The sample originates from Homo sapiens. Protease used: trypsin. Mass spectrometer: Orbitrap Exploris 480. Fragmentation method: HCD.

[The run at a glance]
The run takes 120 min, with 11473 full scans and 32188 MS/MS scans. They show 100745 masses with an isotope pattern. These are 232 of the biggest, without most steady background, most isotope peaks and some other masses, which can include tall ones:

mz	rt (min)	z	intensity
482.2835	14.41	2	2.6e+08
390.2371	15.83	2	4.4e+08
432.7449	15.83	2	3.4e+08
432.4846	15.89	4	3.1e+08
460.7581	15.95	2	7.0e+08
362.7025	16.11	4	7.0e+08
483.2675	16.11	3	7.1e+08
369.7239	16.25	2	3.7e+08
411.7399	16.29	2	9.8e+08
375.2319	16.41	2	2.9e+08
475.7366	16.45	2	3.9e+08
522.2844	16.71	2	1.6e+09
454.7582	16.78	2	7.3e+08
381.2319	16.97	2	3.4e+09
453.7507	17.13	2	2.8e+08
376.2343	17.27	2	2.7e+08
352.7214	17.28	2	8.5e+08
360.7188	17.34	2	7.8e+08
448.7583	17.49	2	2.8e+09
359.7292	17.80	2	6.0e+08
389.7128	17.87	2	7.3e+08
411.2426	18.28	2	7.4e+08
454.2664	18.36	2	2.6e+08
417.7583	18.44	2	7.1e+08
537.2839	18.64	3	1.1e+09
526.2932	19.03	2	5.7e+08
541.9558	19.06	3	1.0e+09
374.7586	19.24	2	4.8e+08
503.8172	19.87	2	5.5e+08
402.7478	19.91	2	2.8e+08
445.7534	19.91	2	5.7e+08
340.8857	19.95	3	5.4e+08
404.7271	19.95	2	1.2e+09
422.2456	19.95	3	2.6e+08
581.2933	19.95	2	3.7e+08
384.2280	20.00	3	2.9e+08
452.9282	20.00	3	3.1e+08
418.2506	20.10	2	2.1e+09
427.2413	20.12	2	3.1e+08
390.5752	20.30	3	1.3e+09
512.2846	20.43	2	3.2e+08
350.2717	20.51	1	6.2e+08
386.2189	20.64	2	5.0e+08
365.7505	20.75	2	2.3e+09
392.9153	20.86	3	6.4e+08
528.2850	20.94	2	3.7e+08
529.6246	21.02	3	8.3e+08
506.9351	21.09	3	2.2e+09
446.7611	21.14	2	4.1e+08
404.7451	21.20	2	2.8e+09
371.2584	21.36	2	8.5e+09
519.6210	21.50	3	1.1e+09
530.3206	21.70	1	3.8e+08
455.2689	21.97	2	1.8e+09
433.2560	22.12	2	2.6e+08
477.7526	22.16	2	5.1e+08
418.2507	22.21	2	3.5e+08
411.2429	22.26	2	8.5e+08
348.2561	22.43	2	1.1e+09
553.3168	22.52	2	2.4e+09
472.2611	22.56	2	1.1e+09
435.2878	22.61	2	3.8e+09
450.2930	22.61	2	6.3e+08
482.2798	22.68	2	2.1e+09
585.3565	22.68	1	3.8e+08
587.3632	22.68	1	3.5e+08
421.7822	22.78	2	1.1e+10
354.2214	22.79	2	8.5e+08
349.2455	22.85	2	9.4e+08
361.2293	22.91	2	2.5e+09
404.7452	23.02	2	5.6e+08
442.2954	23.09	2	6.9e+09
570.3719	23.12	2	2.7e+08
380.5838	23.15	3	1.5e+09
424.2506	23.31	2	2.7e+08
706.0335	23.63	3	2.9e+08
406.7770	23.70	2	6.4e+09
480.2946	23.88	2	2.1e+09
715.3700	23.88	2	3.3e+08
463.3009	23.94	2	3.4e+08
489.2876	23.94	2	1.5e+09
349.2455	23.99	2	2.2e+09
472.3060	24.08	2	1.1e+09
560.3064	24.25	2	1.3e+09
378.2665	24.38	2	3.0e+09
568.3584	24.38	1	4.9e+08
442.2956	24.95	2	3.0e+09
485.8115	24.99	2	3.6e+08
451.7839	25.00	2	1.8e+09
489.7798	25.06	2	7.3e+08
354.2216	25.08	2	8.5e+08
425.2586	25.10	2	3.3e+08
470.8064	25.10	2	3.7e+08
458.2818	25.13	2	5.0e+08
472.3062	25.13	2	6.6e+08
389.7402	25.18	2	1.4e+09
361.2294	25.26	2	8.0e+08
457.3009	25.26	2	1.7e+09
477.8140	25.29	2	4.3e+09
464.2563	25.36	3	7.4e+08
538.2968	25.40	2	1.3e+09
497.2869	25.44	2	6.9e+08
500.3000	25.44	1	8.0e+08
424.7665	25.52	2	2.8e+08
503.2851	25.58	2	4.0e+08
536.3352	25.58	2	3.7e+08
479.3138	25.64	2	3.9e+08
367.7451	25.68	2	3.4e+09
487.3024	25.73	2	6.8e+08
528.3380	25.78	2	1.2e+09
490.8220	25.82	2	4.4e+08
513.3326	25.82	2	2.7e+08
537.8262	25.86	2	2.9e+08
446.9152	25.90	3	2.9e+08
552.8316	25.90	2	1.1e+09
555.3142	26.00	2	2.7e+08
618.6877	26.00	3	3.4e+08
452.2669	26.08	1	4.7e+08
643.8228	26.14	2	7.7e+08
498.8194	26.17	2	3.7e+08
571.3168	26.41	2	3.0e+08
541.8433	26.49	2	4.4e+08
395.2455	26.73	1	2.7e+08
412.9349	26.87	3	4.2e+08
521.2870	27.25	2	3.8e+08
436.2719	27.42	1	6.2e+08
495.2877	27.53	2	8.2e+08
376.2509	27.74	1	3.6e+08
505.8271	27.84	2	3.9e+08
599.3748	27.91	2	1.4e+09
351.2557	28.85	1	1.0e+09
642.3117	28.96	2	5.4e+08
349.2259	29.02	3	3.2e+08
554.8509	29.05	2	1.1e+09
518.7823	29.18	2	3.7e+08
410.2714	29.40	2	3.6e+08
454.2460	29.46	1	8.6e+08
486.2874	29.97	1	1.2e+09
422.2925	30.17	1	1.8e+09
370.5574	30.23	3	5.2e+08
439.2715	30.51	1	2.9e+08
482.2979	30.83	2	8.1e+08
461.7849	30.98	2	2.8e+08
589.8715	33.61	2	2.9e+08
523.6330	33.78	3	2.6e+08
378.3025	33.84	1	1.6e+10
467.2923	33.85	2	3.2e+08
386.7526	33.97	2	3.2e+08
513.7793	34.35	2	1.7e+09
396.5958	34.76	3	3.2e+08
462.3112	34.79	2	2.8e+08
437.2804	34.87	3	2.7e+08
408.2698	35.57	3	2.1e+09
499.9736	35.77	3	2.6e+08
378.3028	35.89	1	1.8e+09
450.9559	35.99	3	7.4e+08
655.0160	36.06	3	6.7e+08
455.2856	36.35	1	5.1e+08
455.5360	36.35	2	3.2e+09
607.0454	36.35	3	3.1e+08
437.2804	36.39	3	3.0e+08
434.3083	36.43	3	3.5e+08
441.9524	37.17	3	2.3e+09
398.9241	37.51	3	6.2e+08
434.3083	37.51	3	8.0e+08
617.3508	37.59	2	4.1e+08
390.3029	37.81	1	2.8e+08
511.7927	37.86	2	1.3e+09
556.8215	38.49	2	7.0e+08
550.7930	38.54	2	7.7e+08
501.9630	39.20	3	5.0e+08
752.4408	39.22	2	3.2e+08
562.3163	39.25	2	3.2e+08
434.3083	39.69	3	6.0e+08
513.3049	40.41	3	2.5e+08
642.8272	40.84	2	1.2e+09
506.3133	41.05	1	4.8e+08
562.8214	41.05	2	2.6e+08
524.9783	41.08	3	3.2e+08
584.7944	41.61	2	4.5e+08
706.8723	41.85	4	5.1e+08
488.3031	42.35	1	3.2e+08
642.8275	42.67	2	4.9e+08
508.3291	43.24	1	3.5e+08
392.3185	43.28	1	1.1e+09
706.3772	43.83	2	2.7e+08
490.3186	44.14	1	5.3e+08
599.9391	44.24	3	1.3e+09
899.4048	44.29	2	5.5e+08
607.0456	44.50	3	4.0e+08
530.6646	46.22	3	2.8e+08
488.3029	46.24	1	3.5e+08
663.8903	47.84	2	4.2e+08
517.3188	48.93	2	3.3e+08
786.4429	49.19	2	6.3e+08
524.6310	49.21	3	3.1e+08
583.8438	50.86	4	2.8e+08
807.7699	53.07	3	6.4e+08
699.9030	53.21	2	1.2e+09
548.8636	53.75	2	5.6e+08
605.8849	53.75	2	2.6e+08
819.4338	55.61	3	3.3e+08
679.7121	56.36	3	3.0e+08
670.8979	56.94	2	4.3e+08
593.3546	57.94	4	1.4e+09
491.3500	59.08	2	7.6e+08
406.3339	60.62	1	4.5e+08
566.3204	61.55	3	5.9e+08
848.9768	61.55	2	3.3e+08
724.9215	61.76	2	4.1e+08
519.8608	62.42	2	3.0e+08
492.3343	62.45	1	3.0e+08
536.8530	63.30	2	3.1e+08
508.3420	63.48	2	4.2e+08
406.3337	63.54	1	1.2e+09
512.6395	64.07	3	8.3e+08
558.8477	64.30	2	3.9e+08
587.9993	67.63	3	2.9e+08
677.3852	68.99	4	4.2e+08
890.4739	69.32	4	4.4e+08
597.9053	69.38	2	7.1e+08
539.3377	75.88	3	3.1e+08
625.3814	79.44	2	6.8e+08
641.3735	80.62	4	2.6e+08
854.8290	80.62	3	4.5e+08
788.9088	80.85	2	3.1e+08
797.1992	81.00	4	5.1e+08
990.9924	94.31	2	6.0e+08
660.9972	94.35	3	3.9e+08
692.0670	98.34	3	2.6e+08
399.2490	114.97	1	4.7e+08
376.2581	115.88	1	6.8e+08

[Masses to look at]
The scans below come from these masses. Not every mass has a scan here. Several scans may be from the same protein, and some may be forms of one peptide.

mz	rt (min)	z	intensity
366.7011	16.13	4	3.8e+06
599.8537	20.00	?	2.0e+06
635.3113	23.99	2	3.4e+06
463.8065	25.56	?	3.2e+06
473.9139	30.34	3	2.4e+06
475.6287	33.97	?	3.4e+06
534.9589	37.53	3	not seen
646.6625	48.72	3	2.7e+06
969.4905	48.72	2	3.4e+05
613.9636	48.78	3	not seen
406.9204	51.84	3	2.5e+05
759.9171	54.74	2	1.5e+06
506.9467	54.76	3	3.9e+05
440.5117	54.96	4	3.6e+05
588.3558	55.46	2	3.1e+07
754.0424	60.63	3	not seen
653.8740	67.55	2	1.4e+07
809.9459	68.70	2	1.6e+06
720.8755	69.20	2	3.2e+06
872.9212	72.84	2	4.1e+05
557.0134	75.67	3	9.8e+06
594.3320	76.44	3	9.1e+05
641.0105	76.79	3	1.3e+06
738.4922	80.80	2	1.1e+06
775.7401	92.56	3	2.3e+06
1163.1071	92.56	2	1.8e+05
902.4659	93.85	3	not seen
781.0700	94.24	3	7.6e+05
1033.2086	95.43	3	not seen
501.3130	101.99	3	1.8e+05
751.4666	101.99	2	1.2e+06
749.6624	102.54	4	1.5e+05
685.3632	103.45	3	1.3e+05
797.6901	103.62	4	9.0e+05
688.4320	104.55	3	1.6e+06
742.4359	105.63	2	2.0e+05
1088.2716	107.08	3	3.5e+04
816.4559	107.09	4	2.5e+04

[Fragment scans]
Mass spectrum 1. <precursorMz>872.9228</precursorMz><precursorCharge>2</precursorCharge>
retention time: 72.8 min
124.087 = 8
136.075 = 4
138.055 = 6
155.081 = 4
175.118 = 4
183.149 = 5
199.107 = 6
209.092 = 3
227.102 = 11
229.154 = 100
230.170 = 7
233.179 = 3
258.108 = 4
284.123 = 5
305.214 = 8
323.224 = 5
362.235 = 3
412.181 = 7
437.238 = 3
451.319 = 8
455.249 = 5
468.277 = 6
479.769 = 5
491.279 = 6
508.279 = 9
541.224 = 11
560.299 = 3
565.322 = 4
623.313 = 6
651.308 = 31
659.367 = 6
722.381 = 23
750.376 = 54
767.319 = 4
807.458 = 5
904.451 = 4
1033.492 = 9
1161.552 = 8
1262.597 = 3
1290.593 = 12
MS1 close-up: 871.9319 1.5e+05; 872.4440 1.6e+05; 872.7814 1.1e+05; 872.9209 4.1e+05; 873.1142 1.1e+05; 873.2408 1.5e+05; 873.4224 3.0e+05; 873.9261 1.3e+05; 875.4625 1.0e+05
Interpreted peaks: internal PG = 155.081; internal EP-28 = 199.107; internal EP-18 = 209.092; internal EP = 227.102; y2 = 229.154; internal EQ = 258.108; internal PGE = 284.123; tag ion = 305.214; b1 = 362.235; internal PGEQ = 412.181; y4-18 = 437.238; y4 = 455.249; b2 = 491.279; internal PGEQE = 541.224; a3 = 623.313; b3 = 651.308; a4 = 722.381; b4 = 750.376; b6 = 904.451; b7 = 1033.492; b8 = 1161.552; a9 = 1262.597; b9 = 1290.593
Rank 1: (tmtpro)-GEC(cam)VPGEQEPEPI, probability 0.99
Protein: Protein AMBP (AMBP, P02760)

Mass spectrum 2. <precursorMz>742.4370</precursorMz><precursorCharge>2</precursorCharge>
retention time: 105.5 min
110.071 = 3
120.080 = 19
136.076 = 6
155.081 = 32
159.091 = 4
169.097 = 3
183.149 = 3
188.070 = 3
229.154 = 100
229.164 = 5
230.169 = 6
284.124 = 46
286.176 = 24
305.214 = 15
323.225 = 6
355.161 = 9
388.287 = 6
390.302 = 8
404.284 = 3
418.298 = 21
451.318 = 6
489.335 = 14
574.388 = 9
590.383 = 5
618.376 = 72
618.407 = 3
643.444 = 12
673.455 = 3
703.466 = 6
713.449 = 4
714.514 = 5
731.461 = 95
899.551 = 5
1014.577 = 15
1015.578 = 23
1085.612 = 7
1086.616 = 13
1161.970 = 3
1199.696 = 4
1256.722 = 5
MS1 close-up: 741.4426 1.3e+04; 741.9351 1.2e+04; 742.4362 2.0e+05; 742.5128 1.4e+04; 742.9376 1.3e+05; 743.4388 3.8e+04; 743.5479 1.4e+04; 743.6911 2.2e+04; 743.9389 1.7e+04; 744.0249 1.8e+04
Interpreted peaks: internal GP = 155.081; internal PA = 169.097; y2 = 229.154; internal PAD = 284.124; y3 = 286.176; tag ion = 305.214; internal PADA = 355.161; a1 = 390.302; b1 = 418.298; b2 = 489.335; a3 = 590.383; b3 = 618.376; a4 = 703.466; b4-18 = 713.449; b4 = 731.461; b6 = 899.551; b7 = 1014.577; b8 = 1085.612
Rank 1: (tmtpro)-LAELPADALGPL, probability 0.99
Protein: Insulin-like growth factor-binding protein complex acid labile subunit (IGFALS, P35858)

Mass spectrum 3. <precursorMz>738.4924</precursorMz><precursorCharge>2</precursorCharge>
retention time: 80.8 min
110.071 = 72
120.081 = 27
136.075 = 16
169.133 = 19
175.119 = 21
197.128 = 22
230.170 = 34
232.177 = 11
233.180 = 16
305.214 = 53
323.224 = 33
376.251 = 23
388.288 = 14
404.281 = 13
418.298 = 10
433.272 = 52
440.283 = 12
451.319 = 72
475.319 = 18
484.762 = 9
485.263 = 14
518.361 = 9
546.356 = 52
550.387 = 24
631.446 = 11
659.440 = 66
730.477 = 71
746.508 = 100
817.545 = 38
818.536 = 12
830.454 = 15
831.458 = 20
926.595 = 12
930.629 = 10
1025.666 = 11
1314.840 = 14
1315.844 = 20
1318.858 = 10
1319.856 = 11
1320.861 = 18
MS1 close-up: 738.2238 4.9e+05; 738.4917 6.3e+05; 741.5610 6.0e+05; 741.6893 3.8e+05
Interpreted peaks: internal PV-28 = 169.133; internal PV = 197.128; tag ion = 305.214; b1 = 433.272; y1 = 451.319; a2 = 518.361; b2 = 546.356; y2 = 550.387; a3 = 631.446; b3 = 659.440; b4 = 730.477; y4 = 746.508; y5 = 817.545; b6 = 926.595; y6 = 930.629; b7 = 1025.666
Rank 1: (tmtpro)-QILAPVVK(tmtpro), probability 0.90; else (tmtpro)-QLLAPVVK(tmtpro), probability 0.05
These differ only by I and L, which have the same mass.
Protein: Ras GTPase-activating-like protein IQGAP1 (IQGAP1, P46940) (or a close relative)

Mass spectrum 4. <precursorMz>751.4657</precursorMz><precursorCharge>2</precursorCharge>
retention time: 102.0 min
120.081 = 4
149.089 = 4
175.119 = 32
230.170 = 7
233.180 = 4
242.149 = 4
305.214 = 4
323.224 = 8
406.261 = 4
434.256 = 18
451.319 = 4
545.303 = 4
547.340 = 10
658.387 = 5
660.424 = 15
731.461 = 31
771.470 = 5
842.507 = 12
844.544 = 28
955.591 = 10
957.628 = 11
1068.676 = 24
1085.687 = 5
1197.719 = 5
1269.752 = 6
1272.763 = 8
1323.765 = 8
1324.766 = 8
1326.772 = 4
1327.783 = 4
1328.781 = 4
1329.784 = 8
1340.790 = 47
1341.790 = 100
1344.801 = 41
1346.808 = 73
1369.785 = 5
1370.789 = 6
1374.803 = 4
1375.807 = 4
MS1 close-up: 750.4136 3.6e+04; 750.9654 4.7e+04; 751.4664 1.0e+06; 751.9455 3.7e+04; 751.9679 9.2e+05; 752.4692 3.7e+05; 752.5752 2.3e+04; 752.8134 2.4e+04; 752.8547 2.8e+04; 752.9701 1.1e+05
Interpreted peaks: y1 = 175.119; tag ion = 305.214; a1 = 406.261; b1 = 434.256; y4 = 545.303; b2 = 547.340; y5 = 658.387; b3 = 660.424; b4 = 731.461; y6 = 771.470; y7 = 842.507; b5 = 844.544; y8 = 955.591; b6 = 957.628; y9 = 1068.676; b7 = 1085.687
Rank 1: (tmtpro)-ELLALIQLER, probability 0.99
Protein: Extracellular matrix protein 1 (ECM1, Q16610)

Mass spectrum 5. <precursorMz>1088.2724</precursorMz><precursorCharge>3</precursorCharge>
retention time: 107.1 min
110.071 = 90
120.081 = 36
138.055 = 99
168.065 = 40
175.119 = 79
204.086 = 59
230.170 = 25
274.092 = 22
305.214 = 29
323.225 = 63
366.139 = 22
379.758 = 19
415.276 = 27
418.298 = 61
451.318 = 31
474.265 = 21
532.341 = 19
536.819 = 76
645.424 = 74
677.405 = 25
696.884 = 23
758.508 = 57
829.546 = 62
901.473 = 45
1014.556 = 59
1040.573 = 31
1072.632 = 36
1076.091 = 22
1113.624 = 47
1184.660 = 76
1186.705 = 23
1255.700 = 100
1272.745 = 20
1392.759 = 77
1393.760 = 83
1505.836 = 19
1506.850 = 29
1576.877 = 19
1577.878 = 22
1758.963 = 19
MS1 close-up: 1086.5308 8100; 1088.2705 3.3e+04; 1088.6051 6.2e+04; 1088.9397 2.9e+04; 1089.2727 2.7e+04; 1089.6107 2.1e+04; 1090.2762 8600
Interpreted peaks: imm H = 110.071; y1 = 175.119; tag ion = 305.214; b1 = 418.298; y4 = 474.265; b3 = 532.341; b4 = 645.424; y13^2 = 696.884; b5 = 758.508; b6 = 829.546; y8 = 901.473; y9 = 1014.556; b8 = 1072.632; y10 = 1113.624; y11 = 1184.660; y12 = 1255.700; b10 = 1272.745; y13 = 1392.759; y13 M+1 = 1393.760; y14 = 1505.836; y14 M+1 = 1506.850; y15 = 1576.877; y15 M+1 = 1577.878
Rank 1: (tmtpro)-IGGILANELSVDEAALHAAVIAINEAIDR, probability 0.99
Protein: Ras GTPase-activating-like protein IQGAP1 (IQGAP1, P46940)

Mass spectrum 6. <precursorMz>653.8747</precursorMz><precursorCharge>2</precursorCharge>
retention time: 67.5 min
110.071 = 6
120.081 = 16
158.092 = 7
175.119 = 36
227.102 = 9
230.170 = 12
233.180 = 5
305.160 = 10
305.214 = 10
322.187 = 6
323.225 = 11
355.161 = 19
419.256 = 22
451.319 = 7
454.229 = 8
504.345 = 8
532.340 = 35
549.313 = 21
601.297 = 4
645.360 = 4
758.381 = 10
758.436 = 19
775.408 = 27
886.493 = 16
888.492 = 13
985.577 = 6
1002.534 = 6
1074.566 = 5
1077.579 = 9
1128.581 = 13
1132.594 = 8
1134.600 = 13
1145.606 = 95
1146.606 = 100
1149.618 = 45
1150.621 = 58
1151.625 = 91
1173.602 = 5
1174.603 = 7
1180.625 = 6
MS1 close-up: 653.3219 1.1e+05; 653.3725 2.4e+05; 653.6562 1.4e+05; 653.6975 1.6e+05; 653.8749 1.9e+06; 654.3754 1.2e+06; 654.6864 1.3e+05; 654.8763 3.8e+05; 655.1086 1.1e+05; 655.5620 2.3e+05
Interpreted peaks: imm F = 120.081; y1-17 = 158.092; y1 = 175.119; y2-17 = 305.160; tag ion = 305.214; y2 = 322.187; internal PEQ = 355.161; b1 = 419.256; internal PEQV = 454.229; a2 = 504.345; b2 = 532.340; y4 = 549.313; internal PEQVF = 601.297; p-17^2 = 645.360; y6-17 = 758.381; b4 = 758.436; y6 = 775.408; b5 = 886.493; y7 = 888.492
Rank 1: (tmtpro)-NLPEQVFR, probability 0.99
Protein: Insulin-like growth factor-binding protein complex acid labile subunit (IGFALS, P35858)

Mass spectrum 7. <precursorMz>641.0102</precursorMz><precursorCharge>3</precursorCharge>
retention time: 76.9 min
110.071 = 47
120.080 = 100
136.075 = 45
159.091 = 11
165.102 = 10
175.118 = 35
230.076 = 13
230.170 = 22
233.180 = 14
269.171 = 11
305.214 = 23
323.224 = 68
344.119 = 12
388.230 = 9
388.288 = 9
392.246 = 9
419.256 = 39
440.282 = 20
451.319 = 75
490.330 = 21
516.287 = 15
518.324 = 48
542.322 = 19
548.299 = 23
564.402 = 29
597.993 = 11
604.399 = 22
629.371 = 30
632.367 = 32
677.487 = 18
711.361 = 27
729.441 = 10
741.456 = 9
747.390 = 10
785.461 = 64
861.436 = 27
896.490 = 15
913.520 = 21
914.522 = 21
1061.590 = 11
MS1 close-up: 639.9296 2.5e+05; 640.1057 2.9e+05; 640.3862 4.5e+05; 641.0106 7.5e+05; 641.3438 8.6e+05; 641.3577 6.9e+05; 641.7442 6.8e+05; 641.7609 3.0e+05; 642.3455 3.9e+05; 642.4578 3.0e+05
Interpreted peaks: imm F = 120.080; y1 = 175.118; internal ND = 230.076; tag ion = 305.214; internal NDN = 344.119; y3 = 388.230; b2 = 419.256; a3 = 490.330; y4 = 516.287; b3 = 518.324; y5 = 629.371; b4 = 632.367; b5 = 747.390; y7 = 785.461; b6 = 861.436; y8-17 = 896.490; y8 = 913.520; y8 M+1 = 914.522
Rank 1: (tmtpro)-GGVNDNFQGVLQNVR, probability 0.99
Protein: Thrombospondin-1 (THBS1, P07996)

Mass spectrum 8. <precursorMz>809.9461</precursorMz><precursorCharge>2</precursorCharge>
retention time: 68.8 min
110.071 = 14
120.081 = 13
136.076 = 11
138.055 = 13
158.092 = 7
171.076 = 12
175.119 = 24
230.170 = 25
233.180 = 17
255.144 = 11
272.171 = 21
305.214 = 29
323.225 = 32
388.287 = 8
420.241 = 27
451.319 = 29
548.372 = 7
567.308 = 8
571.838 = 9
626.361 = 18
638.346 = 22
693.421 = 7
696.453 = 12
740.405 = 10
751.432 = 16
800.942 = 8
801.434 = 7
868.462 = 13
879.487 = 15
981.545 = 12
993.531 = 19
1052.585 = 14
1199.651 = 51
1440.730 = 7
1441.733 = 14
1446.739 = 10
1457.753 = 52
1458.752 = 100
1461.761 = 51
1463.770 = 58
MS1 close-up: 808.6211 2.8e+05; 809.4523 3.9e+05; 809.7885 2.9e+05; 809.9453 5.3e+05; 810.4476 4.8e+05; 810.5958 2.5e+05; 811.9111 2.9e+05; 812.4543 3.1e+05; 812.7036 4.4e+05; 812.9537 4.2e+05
Interpreted peaks: imm F = 120.081; y1-17 = 158.092; y1 = 175.119; y2-17 = 255.144; y2 = 272.171; tag ion = 305.214; b1 = 420.241; b2 = 567.308; y6 = 626.361; b3 = 638.346; y7 = 740.405; b4 = 751.432; p-18^2 = 800.942; p-17^2 = 801.434; y8 = 868.462; b5 = 879.487; y9 = 981.545; b6 = 993.531; y10 = 1052.585; y11 = 1199.651
Rank 1: (tmtpro)-DFALQNPSAVPR, probability 0.99
Protein: Insulin-like growth factor-binding protein complex acid labile subunit (IGFALS, P35858)

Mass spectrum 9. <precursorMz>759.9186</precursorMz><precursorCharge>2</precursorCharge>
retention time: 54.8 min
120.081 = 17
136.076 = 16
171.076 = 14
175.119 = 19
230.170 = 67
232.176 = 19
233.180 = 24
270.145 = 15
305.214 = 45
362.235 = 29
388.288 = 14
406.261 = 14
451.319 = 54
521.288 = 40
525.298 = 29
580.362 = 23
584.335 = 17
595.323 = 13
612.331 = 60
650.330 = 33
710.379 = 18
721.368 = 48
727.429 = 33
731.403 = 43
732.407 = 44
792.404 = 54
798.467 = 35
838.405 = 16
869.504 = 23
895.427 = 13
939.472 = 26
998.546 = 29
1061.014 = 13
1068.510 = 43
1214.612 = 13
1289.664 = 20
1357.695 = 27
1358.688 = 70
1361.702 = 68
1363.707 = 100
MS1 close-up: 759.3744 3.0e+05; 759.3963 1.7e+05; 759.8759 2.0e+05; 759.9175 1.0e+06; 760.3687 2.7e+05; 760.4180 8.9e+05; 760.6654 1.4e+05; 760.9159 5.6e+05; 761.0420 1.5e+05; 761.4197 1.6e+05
Interpreted peaks: imm F = 120.081; tag ion = 305.214; b1 = 406.261; y1 = 451.319; b2 = 521.288; y2 = 580.362; b3 = 650.330; b4 = 721.368; y3 = 727.429; b5 = 792.404; y4 = 798.467; y5 = 869.504; b6 = 939.472; y6 = 998.546; b7 = 1068.510
Rank 1: (tmtpro)-TDEAAFQ(deam)K(tmtpro), probability 0.99
Protein: Protein S100-A4 (S100A4, P26447)

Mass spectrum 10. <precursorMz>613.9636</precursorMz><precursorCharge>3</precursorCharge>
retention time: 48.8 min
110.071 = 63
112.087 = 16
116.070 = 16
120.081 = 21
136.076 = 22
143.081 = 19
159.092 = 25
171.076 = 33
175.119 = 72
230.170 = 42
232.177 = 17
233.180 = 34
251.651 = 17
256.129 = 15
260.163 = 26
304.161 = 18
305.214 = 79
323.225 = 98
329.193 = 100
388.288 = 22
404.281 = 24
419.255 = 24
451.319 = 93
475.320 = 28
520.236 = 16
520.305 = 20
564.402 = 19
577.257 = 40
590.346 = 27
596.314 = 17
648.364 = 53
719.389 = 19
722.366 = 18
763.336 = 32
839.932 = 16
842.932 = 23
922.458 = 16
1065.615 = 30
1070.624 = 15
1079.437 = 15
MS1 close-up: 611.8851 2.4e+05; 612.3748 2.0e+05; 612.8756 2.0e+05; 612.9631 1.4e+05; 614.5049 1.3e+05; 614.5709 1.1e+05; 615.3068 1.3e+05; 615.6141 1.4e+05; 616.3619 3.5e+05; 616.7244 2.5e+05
Interpreted peaks: imm R-17 = 112.087; imm W = 159.092; y1 = 175.119; y2 = 304.161; tag ion = 305.214; b1 = 419.255; y4 = 520.236; b2 = 520.305; y5 = 577.257; b3 = 648.364; y6 = 763.336; y9 = 1079.437
Rank 1: (tmtpro)-NTQIDNSWGSEER, probability 0.99
Protein: Galectin-9 (LGALS9, O00182)

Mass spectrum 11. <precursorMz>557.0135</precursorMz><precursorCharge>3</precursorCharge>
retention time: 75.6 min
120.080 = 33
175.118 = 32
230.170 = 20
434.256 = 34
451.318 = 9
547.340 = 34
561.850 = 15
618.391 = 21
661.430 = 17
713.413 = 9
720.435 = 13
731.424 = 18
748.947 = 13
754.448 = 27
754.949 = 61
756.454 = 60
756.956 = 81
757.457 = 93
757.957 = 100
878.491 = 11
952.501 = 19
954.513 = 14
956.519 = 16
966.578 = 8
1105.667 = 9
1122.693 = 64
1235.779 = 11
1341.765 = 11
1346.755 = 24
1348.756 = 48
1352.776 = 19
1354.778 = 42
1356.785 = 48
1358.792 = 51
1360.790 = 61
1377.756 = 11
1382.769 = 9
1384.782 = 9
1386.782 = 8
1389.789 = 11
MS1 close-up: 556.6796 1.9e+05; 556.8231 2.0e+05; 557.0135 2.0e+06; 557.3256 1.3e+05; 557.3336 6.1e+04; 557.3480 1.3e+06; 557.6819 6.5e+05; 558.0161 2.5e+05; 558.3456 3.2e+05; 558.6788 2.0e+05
Interpreted peaks: imm F = 120.080; b1 = 434.256; b2 = 547.340; y7^2 = 561.850; y8^2 = 618.391; y3-17 = 661.430; b4-18 = 713.413; b4 = 731.424; b5 = 878.491; y7-17 = 1105.667; y7 = 1122.693; y8 = 1235.779
Rank 1: (tmtpro)-ELPSFLGK(tmtpro)R(me), probability 0.35
Protein: Protein S100-A4 (S100A4, P26447), if the peptide is right

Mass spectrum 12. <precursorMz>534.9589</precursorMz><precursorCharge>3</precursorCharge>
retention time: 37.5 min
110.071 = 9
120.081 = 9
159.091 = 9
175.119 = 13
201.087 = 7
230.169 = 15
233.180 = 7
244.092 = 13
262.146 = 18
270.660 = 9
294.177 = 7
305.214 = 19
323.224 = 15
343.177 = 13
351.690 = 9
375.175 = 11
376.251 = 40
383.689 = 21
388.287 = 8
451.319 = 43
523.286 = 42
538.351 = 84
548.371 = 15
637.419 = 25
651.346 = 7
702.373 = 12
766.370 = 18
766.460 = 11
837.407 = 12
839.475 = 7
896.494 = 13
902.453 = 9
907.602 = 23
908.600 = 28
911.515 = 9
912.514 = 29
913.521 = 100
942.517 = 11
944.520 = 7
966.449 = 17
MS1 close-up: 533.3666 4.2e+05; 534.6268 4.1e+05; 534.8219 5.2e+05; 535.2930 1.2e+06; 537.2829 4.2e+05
Interpreted peaks: tag ion = 305.214; b1 = 376.251; y1 = 451.319; b2 = 523.286; y2 = 538.351; y3 = 637.419; b3 = 651.346; b4-64 = 702.373; b4 = 766.370; y4 = 766.460; b5 = 837.407; b6-64 = 902.453; b6 = 966.449
Rank 1: (tmtpro)-AM(ox)QDAEVSK(tmtpro), probability 0.99
Protein: Stress-70 protein, mitochondrial (HSPA9, P38646)

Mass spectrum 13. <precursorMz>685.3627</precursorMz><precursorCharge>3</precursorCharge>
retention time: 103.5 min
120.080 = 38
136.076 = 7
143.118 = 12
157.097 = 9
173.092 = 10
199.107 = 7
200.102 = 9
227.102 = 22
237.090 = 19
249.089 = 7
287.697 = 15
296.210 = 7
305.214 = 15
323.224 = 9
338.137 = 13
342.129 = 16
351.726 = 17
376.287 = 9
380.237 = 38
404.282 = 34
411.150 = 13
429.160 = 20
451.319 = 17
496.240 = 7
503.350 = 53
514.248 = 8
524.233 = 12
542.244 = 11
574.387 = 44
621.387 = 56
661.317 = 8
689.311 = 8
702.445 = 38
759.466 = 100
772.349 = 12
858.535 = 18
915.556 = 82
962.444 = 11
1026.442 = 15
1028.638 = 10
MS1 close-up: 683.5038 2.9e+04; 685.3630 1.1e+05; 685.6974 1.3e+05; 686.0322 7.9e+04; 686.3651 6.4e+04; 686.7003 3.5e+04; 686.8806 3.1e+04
Interpreted peaks: imm F = 120.080; internal GV = 157.097; y2-64 = 173.092; internal PE-28 = 199.107; internal AQ = 200.102; internal PE = 227.102; y2 = 237.090; internal TM(ox) = 249.089; tag ion = 305.214; y3 = 338.137; internal PED = 342.129; a1 = 376.287; b1 = 404.282; internal PEDS = 429.160; b2 = 503.350; internal PEDSI = 542.244; b3 = 574.387; internal PEDSIF = 689.311; b4 = 702.445; b5 = 759.466; b6 = 858.535; b7 = 915.556; y9-64 = 962.444; y9 = 1026.442; b8 = 1028.638
Rank 1: (tmtpro)-VVAQGVGIPEDSIFTM(ox)A, probability 0.99
Protein: Protein AMBP (AMBP, P02760)

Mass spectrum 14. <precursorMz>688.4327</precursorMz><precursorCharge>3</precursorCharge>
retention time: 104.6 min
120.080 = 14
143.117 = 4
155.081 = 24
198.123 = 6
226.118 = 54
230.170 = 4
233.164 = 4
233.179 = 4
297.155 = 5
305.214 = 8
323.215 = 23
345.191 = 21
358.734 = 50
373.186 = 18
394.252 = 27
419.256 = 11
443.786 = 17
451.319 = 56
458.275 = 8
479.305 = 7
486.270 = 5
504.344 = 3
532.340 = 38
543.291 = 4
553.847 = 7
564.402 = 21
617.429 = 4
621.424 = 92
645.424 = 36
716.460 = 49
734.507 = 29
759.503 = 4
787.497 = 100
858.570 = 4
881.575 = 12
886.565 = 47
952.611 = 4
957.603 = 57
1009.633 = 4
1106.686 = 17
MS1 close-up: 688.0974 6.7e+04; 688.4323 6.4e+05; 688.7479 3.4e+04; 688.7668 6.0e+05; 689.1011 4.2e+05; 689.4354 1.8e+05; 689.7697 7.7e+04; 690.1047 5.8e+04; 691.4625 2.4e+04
Interpreted peaks: imm F = 120.080; internal PG = 155.081; internal APG = 226.118; internal APGA = 297.155; tag ion = 305.214; internal PGAF = 373.186; b1 = 419.256; y1 = 451.319; internal PGAFL = 486.270; a2 = 504.344; b2 = 532.340; internal PGAFLG = 543.291; y8^2 = 553.847; y2 = 564.402; a3 = 617.429; y3 = 621.424; b3 = 645.424; b4 = 716.460; y4 = 734.507; a5 = 759.503; b5 = 787.497; a6 = 858.570; y5 = 881.575; b6 = 886.565; y6 = 952.611; b7 = 957.603; y7 = 1009.633; y8 = 1106.686
Rank 1: (tmtpro)-NLIAAVAPGAFLGLK(tmtpro), probability 0.99
Protein: Insulin-like growth factor-binding protein complex acid labile subunit (IGFALS, P35858)

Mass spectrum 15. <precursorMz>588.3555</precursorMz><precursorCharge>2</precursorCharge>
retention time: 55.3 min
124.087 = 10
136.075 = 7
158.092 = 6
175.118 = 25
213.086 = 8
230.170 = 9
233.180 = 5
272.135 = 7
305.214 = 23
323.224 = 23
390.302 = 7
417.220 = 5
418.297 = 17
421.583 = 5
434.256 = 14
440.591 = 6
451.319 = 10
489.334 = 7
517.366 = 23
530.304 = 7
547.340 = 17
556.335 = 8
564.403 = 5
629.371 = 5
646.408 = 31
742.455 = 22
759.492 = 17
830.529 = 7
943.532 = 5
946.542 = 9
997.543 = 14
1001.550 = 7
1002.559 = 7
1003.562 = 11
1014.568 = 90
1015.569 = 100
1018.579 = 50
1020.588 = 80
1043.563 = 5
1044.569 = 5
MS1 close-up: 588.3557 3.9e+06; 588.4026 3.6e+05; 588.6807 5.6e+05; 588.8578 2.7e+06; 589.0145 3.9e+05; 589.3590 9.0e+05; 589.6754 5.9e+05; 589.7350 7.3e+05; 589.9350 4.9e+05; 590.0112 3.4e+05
Interpreted peaks: y1-17 = 158.092; y1 = 175.118; y2-17 = 272.135; tag ion = 305.214; y4 = 417.220; b1 = 434.256; y5 = 530.304; b2 = 547.340; y6 = 629.371; b3 = 646.408; y7 = 742.455; b4 = 759.492; b5 = 830.529
Rank 1: (tmtpro)-ELVLAGNR, probability 0.99
Protein: Insulin-like growth factor-binding protein complex acid labile subunit (IGFALS, P35858)

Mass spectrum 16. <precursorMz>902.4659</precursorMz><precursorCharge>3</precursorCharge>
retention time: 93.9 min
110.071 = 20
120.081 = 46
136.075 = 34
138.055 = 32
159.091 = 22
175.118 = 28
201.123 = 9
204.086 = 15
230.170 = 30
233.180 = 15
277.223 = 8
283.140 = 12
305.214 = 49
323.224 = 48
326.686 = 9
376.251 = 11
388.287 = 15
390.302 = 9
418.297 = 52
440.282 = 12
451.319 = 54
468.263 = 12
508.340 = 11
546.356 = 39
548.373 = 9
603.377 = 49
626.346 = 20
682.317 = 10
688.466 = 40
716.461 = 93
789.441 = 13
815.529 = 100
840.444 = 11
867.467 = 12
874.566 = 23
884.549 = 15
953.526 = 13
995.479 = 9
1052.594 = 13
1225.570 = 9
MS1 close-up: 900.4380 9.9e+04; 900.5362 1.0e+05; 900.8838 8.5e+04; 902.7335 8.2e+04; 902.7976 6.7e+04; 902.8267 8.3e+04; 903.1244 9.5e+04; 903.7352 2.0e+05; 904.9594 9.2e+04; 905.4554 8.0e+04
Interpreted peaks: y1 = 175.118; tag ion = 305.214; y6 = 682.317; b5 = 840.444; b6 = 953.526; y9 = 995.479; b7 = 1052.594; y11 = 1225.570
Rank 1: (tmtpro)-M(ox)TVSTLVLGEGATEAEISMTSTR isolated at M+1, probability 0.80
Protein: Protein AMBP (AMBP, P02760), if the peptide is right

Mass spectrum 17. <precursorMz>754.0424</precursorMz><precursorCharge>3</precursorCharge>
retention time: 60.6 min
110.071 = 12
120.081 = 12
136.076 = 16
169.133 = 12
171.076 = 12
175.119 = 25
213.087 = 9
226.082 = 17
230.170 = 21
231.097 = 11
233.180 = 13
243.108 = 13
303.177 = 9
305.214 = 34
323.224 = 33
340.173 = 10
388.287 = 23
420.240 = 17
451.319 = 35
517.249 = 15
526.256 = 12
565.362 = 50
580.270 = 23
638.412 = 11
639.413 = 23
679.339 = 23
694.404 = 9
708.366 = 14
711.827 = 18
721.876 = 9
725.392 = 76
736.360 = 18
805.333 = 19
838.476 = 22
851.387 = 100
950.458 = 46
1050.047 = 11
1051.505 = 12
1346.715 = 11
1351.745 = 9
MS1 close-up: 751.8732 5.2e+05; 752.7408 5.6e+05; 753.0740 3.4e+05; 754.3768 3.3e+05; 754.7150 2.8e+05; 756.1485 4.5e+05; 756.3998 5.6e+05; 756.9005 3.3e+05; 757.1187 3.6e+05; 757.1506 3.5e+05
Interpreted peaks: internal TE-18 = 213.087; internal TE = 231.097; internal NQ = 243.108; tag ion = 305.214; b1 = 420.240; y1 = 451.319; y2 = 565.362; b2 = 580.270; b3 = 679.339; y3-17 = 708.366; y3 = 725.392; b4 = 736.360; y4 = 838.476; b5 = 851.387; b6 = 950.458; b7 = 1051.505
Rank 1: (tmtpro)-DC(cam)VGDVTENQIC(cam)NK(tmtpro), probability 0.99
Protein: Thrombospondin-1 (THBS1, P07996)

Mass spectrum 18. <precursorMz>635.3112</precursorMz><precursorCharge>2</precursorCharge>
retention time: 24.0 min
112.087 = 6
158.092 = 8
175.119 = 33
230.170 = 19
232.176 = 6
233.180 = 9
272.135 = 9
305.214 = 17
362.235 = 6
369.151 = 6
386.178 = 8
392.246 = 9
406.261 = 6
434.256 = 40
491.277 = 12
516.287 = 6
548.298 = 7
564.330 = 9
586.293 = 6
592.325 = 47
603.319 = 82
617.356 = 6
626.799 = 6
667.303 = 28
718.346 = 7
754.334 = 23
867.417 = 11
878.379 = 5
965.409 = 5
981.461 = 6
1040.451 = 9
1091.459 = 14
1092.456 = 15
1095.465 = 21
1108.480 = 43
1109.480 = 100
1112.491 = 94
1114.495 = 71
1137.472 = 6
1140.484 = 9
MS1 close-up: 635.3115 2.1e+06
Interpreted peaks: imm R-17 = 112.087; y1-17 = 158.092; y1 = 175.119; y2-17 = 272.135; tag ion = 305.214; y3-17 = 386.178; b1 = 392.246; y4 = 516.287; y5-17 = 586.293; y5 = 603.319; p-17^2 = 626.799; b3 = 667.303; y6 = 718.346; b4 = 754.334; b5 = 867.417; y7 = 878.379; b6 = 981.461
Rank 1: (tmtpro)-SC(cam)DSLNNR, probability 0.99
Protein: Thrombospondin-1 (THBS1, P07996)

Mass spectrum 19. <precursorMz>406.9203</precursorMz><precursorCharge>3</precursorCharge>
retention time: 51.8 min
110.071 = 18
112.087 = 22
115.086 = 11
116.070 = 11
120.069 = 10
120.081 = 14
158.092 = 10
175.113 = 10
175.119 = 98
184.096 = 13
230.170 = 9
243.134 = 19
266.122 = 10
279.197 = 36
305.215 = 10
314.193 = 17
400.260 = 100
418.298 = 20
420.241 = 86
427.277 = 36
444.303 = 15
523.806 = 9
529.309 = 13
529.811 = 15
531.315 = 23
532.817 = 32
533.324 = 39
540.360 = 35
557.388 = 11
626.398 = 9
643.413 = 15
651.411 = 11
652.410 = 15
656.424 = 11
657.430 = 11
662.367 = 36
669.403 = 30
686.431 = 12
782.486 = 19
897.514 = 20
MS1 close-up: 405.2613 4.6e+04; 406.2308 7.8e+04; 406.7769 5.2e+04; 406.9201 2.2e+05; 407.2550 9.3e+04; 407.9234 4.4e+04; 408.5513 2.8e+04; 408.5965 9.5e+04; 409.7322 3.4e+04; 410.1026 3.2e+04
Interpreted peaks: imm R-17 = 112.087; y1-17 = 158.092; y1 = 175.119; internal IE = 243.134; y4^2 = 279.197; tag ion = 305.215; y2-17 = 314.193; y6^2 = 400.260; b1 = 420.241; y3-17 = 427.277; y3 = 444.303; b2 = 533.324; y4-17 = 540.360; y4 = 557.388; b3 = 662.367; y5-17 = 669.403; y5 = 686.431; y6-17 = 782.486
Rank 1: (tmtpro)-DIEILRR, probability 0.99
Protein: Rho-associated protein kinase 1 (ROCK1, Q13464)

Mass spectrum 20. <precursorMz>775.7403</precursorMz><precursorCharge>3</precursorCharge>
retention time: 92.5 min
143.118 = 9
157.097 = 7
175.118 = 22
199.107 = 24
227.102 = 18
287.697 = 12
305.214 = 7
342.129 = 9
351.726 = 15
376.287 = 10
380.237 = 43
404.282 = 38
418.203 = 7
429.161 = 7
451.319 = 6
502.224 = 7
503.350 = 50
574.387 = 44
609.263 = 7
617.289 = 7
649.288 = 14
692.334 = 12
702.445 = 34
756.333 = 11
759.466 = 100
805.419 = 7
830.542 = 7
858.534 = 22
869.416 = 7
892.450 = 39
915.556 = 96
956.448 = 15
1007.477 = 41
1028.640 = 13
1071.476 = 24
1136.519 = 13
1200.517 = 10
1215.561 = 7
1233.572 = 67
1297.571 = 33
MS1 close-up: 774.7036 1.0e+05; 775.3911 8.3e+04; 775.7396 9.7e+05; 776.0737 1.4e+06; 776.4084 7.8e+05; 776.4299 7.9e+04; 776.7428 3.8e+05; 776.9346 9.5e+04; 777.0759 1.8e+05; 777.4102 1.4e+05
Against scan 13, the neutral mass is about 271.13 Da heavier. Recurring here: that scan's b1, b2, b3, b4, b5, b6, b7 and b8. Shifted by that mass: that scan's y3 to 609.263 (y5 here), y9 to 1297.571 (y11 here).
Interpreted peaks: internal GV = 157.097; y1 = 175.118; internal PE-28 = 199.107; internal PE = 227.102; tag ion = 305.214; internal PED = 342.129; a1 = 376.287; b1 = 404.282; internal PEDS = 429.161; b2 = 503.350; b3 = 574.387; y5 = 609.263; y11-64^2 = 617.289; y11^2 = 649.288; y6-64 = 692.334; b4 = 702.445; y6 = 756.333; b5 = 759.466; y7-64 = 805.419; a6 = 830.542; b6 = 858.534; y7 = 869.416; y8-64 = 892.450; b7 = 915.556; y8 = 956.448; y9-64 = 1007.477; b8 = 1028.640; y9 = 1071.476; y10-64 = 1136.519; y10 = 1200.517; y11-64 = 1233.572; y11 = 1297.571
Rank 1: (tmtpro)-VVAQGVGIPEDSIFTM(ox)ADR, probability 0.99
Protein: Protein AMBP (AMBP, P02760)

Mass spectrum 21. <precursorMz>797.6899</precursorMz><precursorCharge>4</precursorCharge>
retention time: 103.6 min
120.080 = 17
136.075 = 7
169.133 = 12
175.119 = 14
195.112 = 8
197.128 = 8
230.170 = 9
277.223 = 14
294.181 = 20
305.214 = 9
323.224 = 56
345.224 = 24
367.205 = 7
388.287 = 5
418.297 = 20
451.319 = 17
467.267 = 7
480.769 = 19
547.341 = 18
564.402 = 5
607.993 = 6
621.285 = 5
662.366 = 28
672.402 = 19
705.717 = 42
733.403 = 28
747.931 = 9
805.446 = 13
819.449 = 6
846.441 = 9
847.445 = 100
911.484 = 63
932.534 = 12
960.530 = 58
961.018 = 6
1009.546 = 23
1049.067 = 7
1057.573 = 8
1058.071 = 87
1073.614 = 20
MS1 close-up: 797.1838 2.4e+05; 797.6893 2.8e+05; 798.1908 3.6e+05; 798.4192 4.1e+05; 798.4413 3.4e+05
Interpreted peaks: imm F = 120.080; internal PV-28 = 169.133; y1 = 175.119; internal PP = 195.112; internal PV = 197.128; internal PPV = 294.181; tag ion = 305.214; y3 = 345.224; b1 = 418.297; b2 = 547.341; y13^3 = 607.993; internal PPVPDD = 621.285; b3 = 662.366; y6 = 672.402; y16^3 = 705.717; b4 = 733.403; y10^2 = 747.931; y11^2 = 805.446; a5 = 819.449; b5 = 847.445; y13^2 = 911.484; a6 = 932.534; b6 = 960.530; y14^2 = 961.018; y15^2 = 1009.546; y16-18^2 = 1049.067; y16^2 = 1058.071; b7 = 1073.614
Rank 1: (tmtpro)-IEDANLIPPVPDDK(tmtpro)FQDLVDAVR, probability 0.99
Protein: Thrombospondin-1 (THBS1, P07996)

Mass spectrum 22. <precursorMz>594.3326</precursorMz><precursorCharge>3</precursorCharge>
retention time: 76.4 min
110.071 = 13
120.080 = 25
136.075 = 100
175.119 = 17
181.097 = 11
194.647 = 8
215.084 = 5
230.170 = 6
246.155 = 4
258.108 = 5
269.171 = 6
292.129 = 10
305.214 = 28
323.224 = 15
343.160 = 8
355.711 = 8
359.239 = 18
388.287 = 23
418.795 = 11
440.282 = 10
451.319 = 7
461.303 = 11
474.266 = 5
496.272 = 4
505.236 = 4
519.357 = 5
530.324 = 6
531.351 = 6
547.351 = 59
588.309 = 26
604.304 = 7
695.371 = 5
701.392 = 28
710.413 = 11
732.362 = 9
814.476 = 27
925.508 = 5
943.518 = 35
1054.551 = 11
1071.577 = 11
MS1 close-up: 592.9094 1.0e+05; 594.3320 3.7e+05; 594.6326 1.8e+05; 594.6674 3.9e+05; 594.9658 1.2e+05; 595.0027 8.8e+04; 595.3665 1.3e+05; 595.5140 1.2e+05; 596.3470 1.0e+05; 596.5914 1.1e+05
Interpreted peaks: imm Y = 136.075; y1 = 175.119; y2 = 246.155; internal QE = 258.108; internal YQ = 292.129; tag ion = 305.214; internal IND = 343.160; b3^2 = 355.711; y3 = 359.239; y4 = 474.266; a2 = 519.357; b2-17 = 530.324; b2 = 547.351; y5 = 588.309; y6 = 701.392; b3 = 710.413; y7 = 814.476; y8-18 = 925.508; y8 = 943.518; y9-17 = 1054.551; y9 = 1071.577
Rank 1: NK(tmtpro)YQELINDIAR, probability 0.99
Protein: Ras GTPase-activating-like protein IQGAP1 (IQGAP1, P46940)

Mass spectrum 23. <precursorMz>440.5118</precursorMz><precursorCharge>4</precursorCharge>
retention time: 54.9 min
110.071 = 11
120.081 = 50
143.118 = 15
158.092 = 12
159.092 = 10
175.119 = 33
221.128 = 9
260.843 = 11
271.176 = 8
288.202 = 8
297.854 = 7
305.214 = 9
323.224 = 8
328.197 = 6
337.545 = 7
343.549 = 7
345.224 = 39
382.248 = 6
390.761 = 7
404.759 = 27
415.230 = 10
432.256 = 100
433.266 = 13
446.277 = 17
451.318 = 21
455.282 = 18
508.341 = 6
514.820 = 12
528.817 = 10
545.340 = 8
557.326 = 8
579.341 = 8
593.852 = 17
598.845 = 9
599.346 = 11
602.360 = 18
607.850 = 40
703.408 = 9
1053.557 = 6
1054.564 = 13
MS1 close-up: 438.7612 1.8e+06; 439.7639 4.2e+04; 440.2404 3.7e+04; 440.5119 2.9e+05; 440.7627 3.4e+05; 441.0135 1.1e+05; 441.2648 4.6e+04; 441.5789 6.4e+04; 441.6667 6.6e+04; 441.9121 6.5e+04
Interpreted peaks: imm H = 110.071; imm F = 120.081; y1-17 = 158.092; y1 = 175.119; y2-17 = 271.176; y2 = 288.202; tag ion = 305.214; y3-17 = 328.197; y3 = 345.224; b4^2 = 404.759; y4-17 = 415.230; y4 = 432.256; b5-18^2 = 446.277; b5^2 = 455.282; b6^2 = 528.817; y5 = 545.340; b7^2 = 579.341; b8-18^2 = 598.845; b8-18^2 M+1 = 599.346; y6 = 602.360; b8^2 = 607.850; y7 = 703.408
Rank 1: (tmtpro)-IRPHTFTGLSGLR, probability 0.99
Protein: Insulin-like growth factor-binding protein complex acid labile subunit (IGFALS, P35858)

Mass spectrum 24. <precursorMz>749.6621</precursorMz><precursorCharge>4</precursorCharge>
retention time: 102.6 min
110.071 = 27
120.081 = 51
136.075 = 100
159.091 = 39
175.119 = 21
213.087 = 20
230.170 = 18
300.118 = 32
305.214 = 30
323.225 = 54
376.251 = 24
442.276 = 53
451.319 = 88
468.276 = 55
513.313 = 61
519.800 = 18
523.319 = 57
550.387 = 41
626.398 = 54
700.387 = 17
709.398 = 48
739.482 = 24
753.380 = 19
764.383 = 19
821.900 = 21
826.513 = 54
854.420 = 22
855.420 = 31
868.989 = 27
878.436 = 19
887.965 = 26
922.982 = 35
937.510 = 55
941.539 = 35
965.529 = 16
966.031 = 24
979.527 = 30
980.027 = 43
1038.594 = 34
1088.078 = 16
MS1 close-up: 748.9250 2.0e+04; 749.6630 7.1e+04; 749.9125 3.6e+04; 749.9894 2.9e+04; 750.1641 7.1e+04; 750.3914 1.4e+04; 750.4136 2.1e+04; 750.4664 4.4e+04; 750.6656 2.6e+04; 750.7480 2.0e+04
Interpreted peaks: imm H = 110.071; imm F = 120.081; imm W = 159.091; y1 = 175.119; internal PN(deam) = 213.087; internal PN(deam)S = 300.118; tag ion = 305.214; b1 = 376.251; y4 = 442.276; y5 = 513.313; y10^2 = 519.800; b2 = 523.319; y6 = 626.398; b3 = 709.398; y7 = 739.482; y8 = 826.513; b13^2 = 922.982; b5 = 937.510; y9 = 941.539; b14^2 = 979.527; b14^2 M+1 = 980.027; y10 = 1038.594
Rank 1: (tmtpro)-AFWLDVSHN(deam)RLEALPN(deam)SLLAPLGR, probability 0.90
Protein: Insulin-like growth factor-binding protein complex acid labile subunit (IGFALS, P35858)

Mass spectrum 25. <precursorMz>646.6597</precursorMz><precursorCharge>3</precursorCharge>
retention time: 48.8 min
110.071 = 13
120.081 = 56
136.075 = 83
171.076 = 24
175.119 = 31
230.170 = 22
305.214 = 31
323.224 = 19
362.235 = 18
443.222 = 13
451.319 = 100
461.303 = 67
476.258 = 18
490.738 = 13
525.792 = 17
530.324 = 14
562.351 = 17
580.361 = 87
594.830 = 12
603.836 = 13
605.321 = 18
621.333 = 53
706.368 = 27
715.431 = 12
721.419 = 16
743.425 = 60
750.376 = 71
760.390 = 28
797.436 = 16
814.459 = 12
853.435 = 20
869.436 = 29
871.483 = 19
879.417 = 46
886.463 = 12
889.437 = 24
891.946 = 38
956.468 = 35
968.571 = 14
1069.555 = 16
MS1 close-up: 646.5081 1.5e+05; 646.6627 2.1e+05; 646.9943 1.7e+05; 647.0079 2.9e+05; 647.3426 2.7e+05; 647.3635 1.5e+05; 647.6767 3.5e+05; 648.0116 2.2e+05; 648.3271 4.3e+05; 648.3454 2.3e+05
Interpreted peaks: imm Y = 136.075; tag ion = 305.214; b1 = 362.235; y1 = 451.319; b2 = 461.303; y2-18 = 562.351; y2 = 580.361; b3 = 621.333; y3 = 743.425; b4 = 750.376; y4-17 = 797.436; y4 = 814.459; y5 = 871.483; b5 = 879.417
Rank 1: (tmtpro)-GVC(cam)EETSGAYEK(tmtpro), probability 0.99
Protein: Protein AMBP (AMBP, P02760)

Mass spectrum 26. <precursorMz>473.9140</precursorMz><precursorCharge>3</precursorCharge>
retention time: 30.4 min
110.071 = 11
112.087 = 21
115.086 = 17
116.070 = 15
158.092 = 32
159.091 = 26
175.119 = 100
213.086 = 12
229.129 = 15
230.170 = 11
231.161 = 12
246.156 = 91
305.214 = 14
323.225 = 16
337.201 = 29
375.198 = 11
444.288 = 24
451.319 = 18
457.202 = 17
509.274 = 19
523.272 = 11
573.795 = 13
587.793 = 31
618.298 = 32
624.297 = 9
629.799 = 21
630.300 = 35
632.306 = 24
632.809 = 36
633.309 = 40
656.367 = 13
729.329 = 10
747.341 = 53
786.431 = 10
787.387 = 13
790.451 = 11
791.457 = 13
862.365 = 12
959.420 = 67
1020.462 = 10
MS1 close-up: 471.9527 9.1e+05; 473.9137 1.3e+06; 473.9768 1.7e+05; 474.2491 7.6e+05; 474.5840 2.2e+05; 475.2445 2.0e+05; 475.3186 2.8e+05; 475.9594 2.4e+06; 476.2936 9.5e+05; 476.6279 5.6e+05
Interpreted peaks: imm R-17 = 112.087; y1-17 = 158.092; imm W = 159.091; y1 = 175.119; internal PD = 213.086; y2-17 = 229.129; b1^2 = 231.161; y2 = 246.156; tag ion = 305.214; b3^2 = 337.201; y3 = 375.198; b6^2 = 523.272; b7^2 = 587.793; y5 = 618.298; b3-17 = 656.367; y6-18 = 729.329; y6 = 747.341; y7 = 862.365; y8 = 959.420
Rank 1: (tmtpro)-RPDEGWEAR, probability 0.99
Protein: SUN domain-containing protein 2 (SUN2, Q9UH99)

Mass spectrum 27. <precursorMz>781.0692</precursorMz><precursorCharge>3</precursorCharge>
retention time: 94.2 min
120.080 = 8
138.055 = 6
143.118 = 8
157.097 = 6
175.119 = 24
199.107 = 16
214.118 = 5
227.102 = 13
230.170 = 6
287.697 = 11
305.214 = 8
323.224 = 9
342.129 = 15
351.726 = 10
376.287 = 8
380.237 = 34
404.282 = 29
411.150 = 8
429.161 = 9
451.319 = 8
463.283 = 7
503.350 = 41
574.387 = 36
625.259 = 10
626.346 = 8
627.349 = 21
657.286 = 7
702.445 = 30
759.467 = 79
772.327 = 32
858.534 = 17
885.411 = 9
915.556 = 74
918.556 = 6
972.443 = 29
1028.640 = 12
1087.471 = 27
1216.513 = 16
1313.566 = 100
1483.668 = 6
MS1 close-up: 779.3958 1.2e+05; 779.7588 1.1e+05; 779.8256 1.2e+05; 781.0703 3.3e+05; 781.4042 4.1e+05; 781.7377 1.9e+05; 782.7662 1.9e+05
Relative to scan 20, this peptide measures about 15.99 Da heavier. The peaks in common include that scan's b2, b3, b4, b5, b6, b7, b8 and y1. Moved by the same mass: scan 20's y5 to 625.259, y6 to 772.327, y7 to 885.411, y8 to 972.443, y9 to 1087.471.
Interpreted peaks: imm F = 120.080; internal GV = 157.097; y1 = 175.119; internal PE-28 = 199.107; internal GVG = 214.118; internal PE = 227.102; tag ion = 305.214; internal PED = 342.129; a1 = 376.287; b1 = 404.282; internal PEDS = 429.161; b2 = 503.350; b3 = 574.387; y5 = 625.259; y11^2 = 657.286; b4 = 702.445; b5 = 759.467; y6 = 772.327; b6 = 858.534; y7 = 885.411; b7 = 915.556; y8 = 972.443; b8 = 1028.640; y9 = 1087.471; y10 = 1216.513; y11 = 1313.566; y13 = 1483.668
Rank 1: (tmtpro)-VVAQGVGIPEDSIFTM(diox)ADR, probability 0.85
Protein: Protein AMBP (AMBP, P02760)

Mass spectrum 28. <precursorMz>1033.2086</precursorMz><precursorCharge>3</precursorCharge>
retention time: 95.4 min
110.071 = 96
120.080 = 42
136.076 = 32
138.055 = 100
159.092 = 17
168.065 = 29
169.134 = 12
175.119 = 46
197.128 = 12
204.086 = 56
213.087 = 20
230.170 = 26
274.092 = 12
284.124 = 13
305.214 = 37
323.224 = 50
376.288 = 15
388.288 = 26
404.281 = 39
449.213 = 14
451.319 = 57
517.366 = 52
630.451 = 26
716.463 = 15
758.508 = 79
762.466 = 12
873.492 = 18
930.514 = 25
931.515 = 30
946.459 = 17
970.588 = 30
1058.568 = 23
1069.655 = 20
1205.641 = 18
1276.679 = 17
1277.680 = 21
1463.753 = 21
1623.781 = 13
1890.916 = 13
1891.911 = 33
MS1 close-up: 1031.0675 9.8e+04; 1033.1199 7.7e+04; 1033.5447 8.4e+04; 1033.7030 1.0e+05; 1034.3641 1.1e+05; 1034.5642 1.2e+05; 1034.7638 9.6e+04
Interpreted peaks: imm H = 110.071; imm F = 120.080; imm W = 159.092; y1 = 175.119; internal PD = 213.087; tag ion = 305.214; a1 = 376.288; b1 = 404.281; internal PDVH = 449.213; b2 = 517.366; b3 = 630.451; b4 = 758.508; y8 = 873.492; y9 = 930.514; y9 M+1 = 931.515; b6 = 970.588; y10 = 1058.568; b7 = 1069.655; y11 = 1205.641; y12 = 1276.679; y12 M+1 = 1277.680; y17 = 1890.916; y17 M+1 = 1891.911
Rank 1: (tmtpro)-VILQPDVHPGNC(cam)WAFQGPQGFAVVR isolated at M+1, probability 0.90
Protein: SUN domain-containing protein 2 (SUN2, Q9UH99)

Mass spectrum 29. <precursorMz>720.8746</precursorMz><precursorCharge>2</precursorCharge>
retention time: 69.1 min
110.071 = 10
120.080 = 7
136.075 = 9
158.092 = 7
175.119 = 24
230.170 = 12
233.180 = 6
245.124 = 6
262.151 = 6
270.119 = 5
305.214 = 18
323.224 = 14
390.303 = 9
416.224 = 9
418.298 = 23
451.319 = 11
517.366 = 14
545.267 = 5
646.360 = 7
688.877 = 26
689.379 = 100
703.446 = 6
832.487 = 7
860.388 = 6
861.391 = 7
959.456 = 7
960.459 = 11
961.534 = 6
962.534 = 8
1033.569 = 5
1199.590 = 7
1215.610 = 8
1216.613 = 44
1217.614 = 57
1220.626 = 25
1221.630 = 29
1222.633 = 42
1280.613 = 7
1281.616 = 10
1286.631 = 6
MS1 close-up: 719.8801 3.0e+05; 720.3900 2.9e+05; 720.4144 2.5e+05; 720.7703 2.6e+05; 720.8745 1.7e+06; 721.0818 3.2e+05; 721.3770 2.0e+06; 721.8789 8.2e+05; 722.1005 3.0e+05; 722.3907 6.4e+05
Interpreted peaks: y1-17 = 158.092; y1 = 175.119; y2-17 = 245.124; y2 = 262.151; tag ion = 305.214; a1 = 390.303; y4-64 = 416.224; b1 = 418.298; b2 = 517.366; y5-64 = 545.267; p-64^2 = 688.877; b3 = 703.446; b4 = 832.487; y7-64 = 860.388; y8-64 = 959.456; b5 = 961.534
Rank 1: (tmtpro)-LVWEEAM(ox)SR, probability 0.99
Protein: Extracellular matrix protein 1 (ECM1, Q16610)

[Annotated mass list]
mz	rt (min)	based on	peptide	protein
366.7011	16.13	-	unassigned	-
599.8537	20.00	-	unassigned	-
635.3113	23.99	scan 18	(tmtpro)-SC(cam)DSLNNR	THBS1
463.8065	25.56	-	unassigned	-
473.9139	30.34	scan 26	(tmtpro)-RPDEGWEAR	SUN2
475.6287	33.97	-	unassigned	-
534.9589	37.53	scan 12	(tmtpro)-AM(ox)QDAEVSK(tmtpro)	HSPA9
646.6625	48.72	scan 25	(tmtpro)-GVC(cam)EETSGAYEK(tmtpro)	AMBP
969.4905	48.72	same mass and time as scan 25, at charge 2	(tmtpro)-GVC(cam)EETSGAYEK(tmtpro)	AMBP
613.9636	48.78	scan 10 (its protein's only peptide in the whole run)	(tmtpro)-NTQIDNSWGSEER	LGALS9 (rests on one peptide)
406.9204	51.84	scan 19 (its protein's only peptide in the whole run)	(tmtpro)-DIEILRR	ROCK1 (rests on one peptide)
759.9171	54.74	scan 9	(tmtpro)-TDEAAFQ(deam)K(tmtpro)	S100A4
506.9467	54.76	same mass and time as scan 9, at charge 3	(tmtpro)-TDEAAFQ(deam)K(tmtpro)	S100A4
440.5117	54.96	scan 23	(tmtpro)-IRPHTFTGLSGLR	IGFALS
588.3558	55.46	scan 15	(tmtpro)-ELVLAGNR	IGFALS
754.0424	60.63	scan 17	(tmtpro)-DC(cam)VGDVTENQIC(cam)NK(tmtpro)	THBS1
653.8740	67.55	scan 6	(tmtpro)-NLPEQVFR	IGFALS
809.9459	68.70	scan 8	(tmtpro)-DFALQNPSAVPR	IGFALS
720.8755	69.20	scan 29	(tmtpro)-LVWEEAM(ox)SR	ECM1
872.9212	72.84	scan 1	(tmtpro)-GEC(cam)VPGEQEPEPI	AMBP
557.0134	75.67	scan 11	(tmtpro)-ELPSFLGK(tmtpro)R(me) (only a guess)	S100A4, if the peptide is right
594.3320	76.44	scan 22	NK(tmtpro)YQELINDIAR	IQGAP1
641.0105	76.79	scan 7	(tmtpro)-GGVNDNFQGVLQNVR	THBS1
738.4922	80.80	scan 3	(tmtpro)-QILAPVVK(tmtpro)	IQGAP1 (or a close relative)
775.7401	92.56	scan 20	(tmtpro)-VVAQGVGIPEDSIFTM(ox)ADR	AMBP
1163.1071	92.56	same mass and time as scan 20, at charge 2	(tmtpro)-VVAQGVGIPEDSIFTM(ox)ADR	AMBP
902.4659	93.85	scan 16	(tmtpro)-M(ox)TVSTLVLGEGATEAEISMTSTR isolated at M+1 (uncertain)	AMBP, if the peptide is right
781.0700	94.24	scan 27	(tmtpro)-VVAQGVGIPEDSIFTM(diox)ADR	AMBP
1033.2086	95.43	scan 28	(tmtpro)-VILQPDVHPGNC(cam)WAFQGPQGFAVVR isolated at M+1	SUN2
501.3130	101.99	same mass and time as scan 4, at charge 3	(tmtpro)-ELLALIQLER	ECM1
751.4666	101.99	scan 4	(tmtpro)-ELLALIQLER	ECM1
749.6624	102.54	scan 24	(tmtpro)-AFWLDVSHN(deam)RLEALPN(deam)SLLAPLGR	IGFALS
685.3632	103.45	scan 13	(tmtpro)-VVAQGVGIPEDSIFTM(ox)A	AMBP
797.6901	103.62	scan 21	(tmtpro)-IEDANLIPPVPDDK(tmtpro)FQDLVDAVR	THBS1
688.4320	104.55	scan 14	(tmtpro)-NLIAAVAPGAFLGLK(tmtpro)	IGFALS
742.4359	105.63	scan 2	(tmtpro)-LAELPADALGPL	IGFALS
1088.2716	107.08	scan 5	(tmtpro)-IGGILANELSVDEAALHAAVIAINEAIDR	IQGAP1
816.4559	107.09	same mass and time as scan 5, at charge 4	(tmtpro)-IGGILANELSVDEAALHAAVIAINEAIDR	IQGAP1

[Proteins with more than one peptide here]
- Scans 1, 13, 20, 25 and 27: 4 peptides of Protein AMBP (AMBP, P02760). These scans cover residues 89-100 and 167-198 of its 352 residues. Scan 16 may belong here too.
- Scans 2, 6, 8, 14, 15, 23 and 24: 7 peptides of Insulin-like growth factor-binding protein complex acid labile subunit (IGFALS, P35858). These scans cover residues 198-205, 252-266, 376-383, 401-413, 470-481, 484-507 and 549-560 of its 605 residues.
- Scans 3, 5 and 22: 3 peptides of Ras GTPase-activating-like protein IQGAP1 (IQGAP1, P46940). These scans cover residues 202-230, 1070-1077 and 1476-1487 of its 1657 residues. 1 of the peptides could also come from a close relative.
- Scans 4 and 29: 2 peptides of Extracellular matrix protein 1 (ECM1, Q16610). These scans cover residues 235-243 and 334-343 of its 540 residues.
- Scans 7, 17, 18 and 21: 4 peptides of Thrombospondin-1 (THBS1, P07996). These scans cover residues 61-83, 202-216, 405-412 and 530-543 of its 1170 residues.
- Scans 26 and 28: 2 peptides of SUN domain-containing protein 2 (SUN2, Q9UH99). These scans cover residues 256-264 and 590-614 of its 717 residues.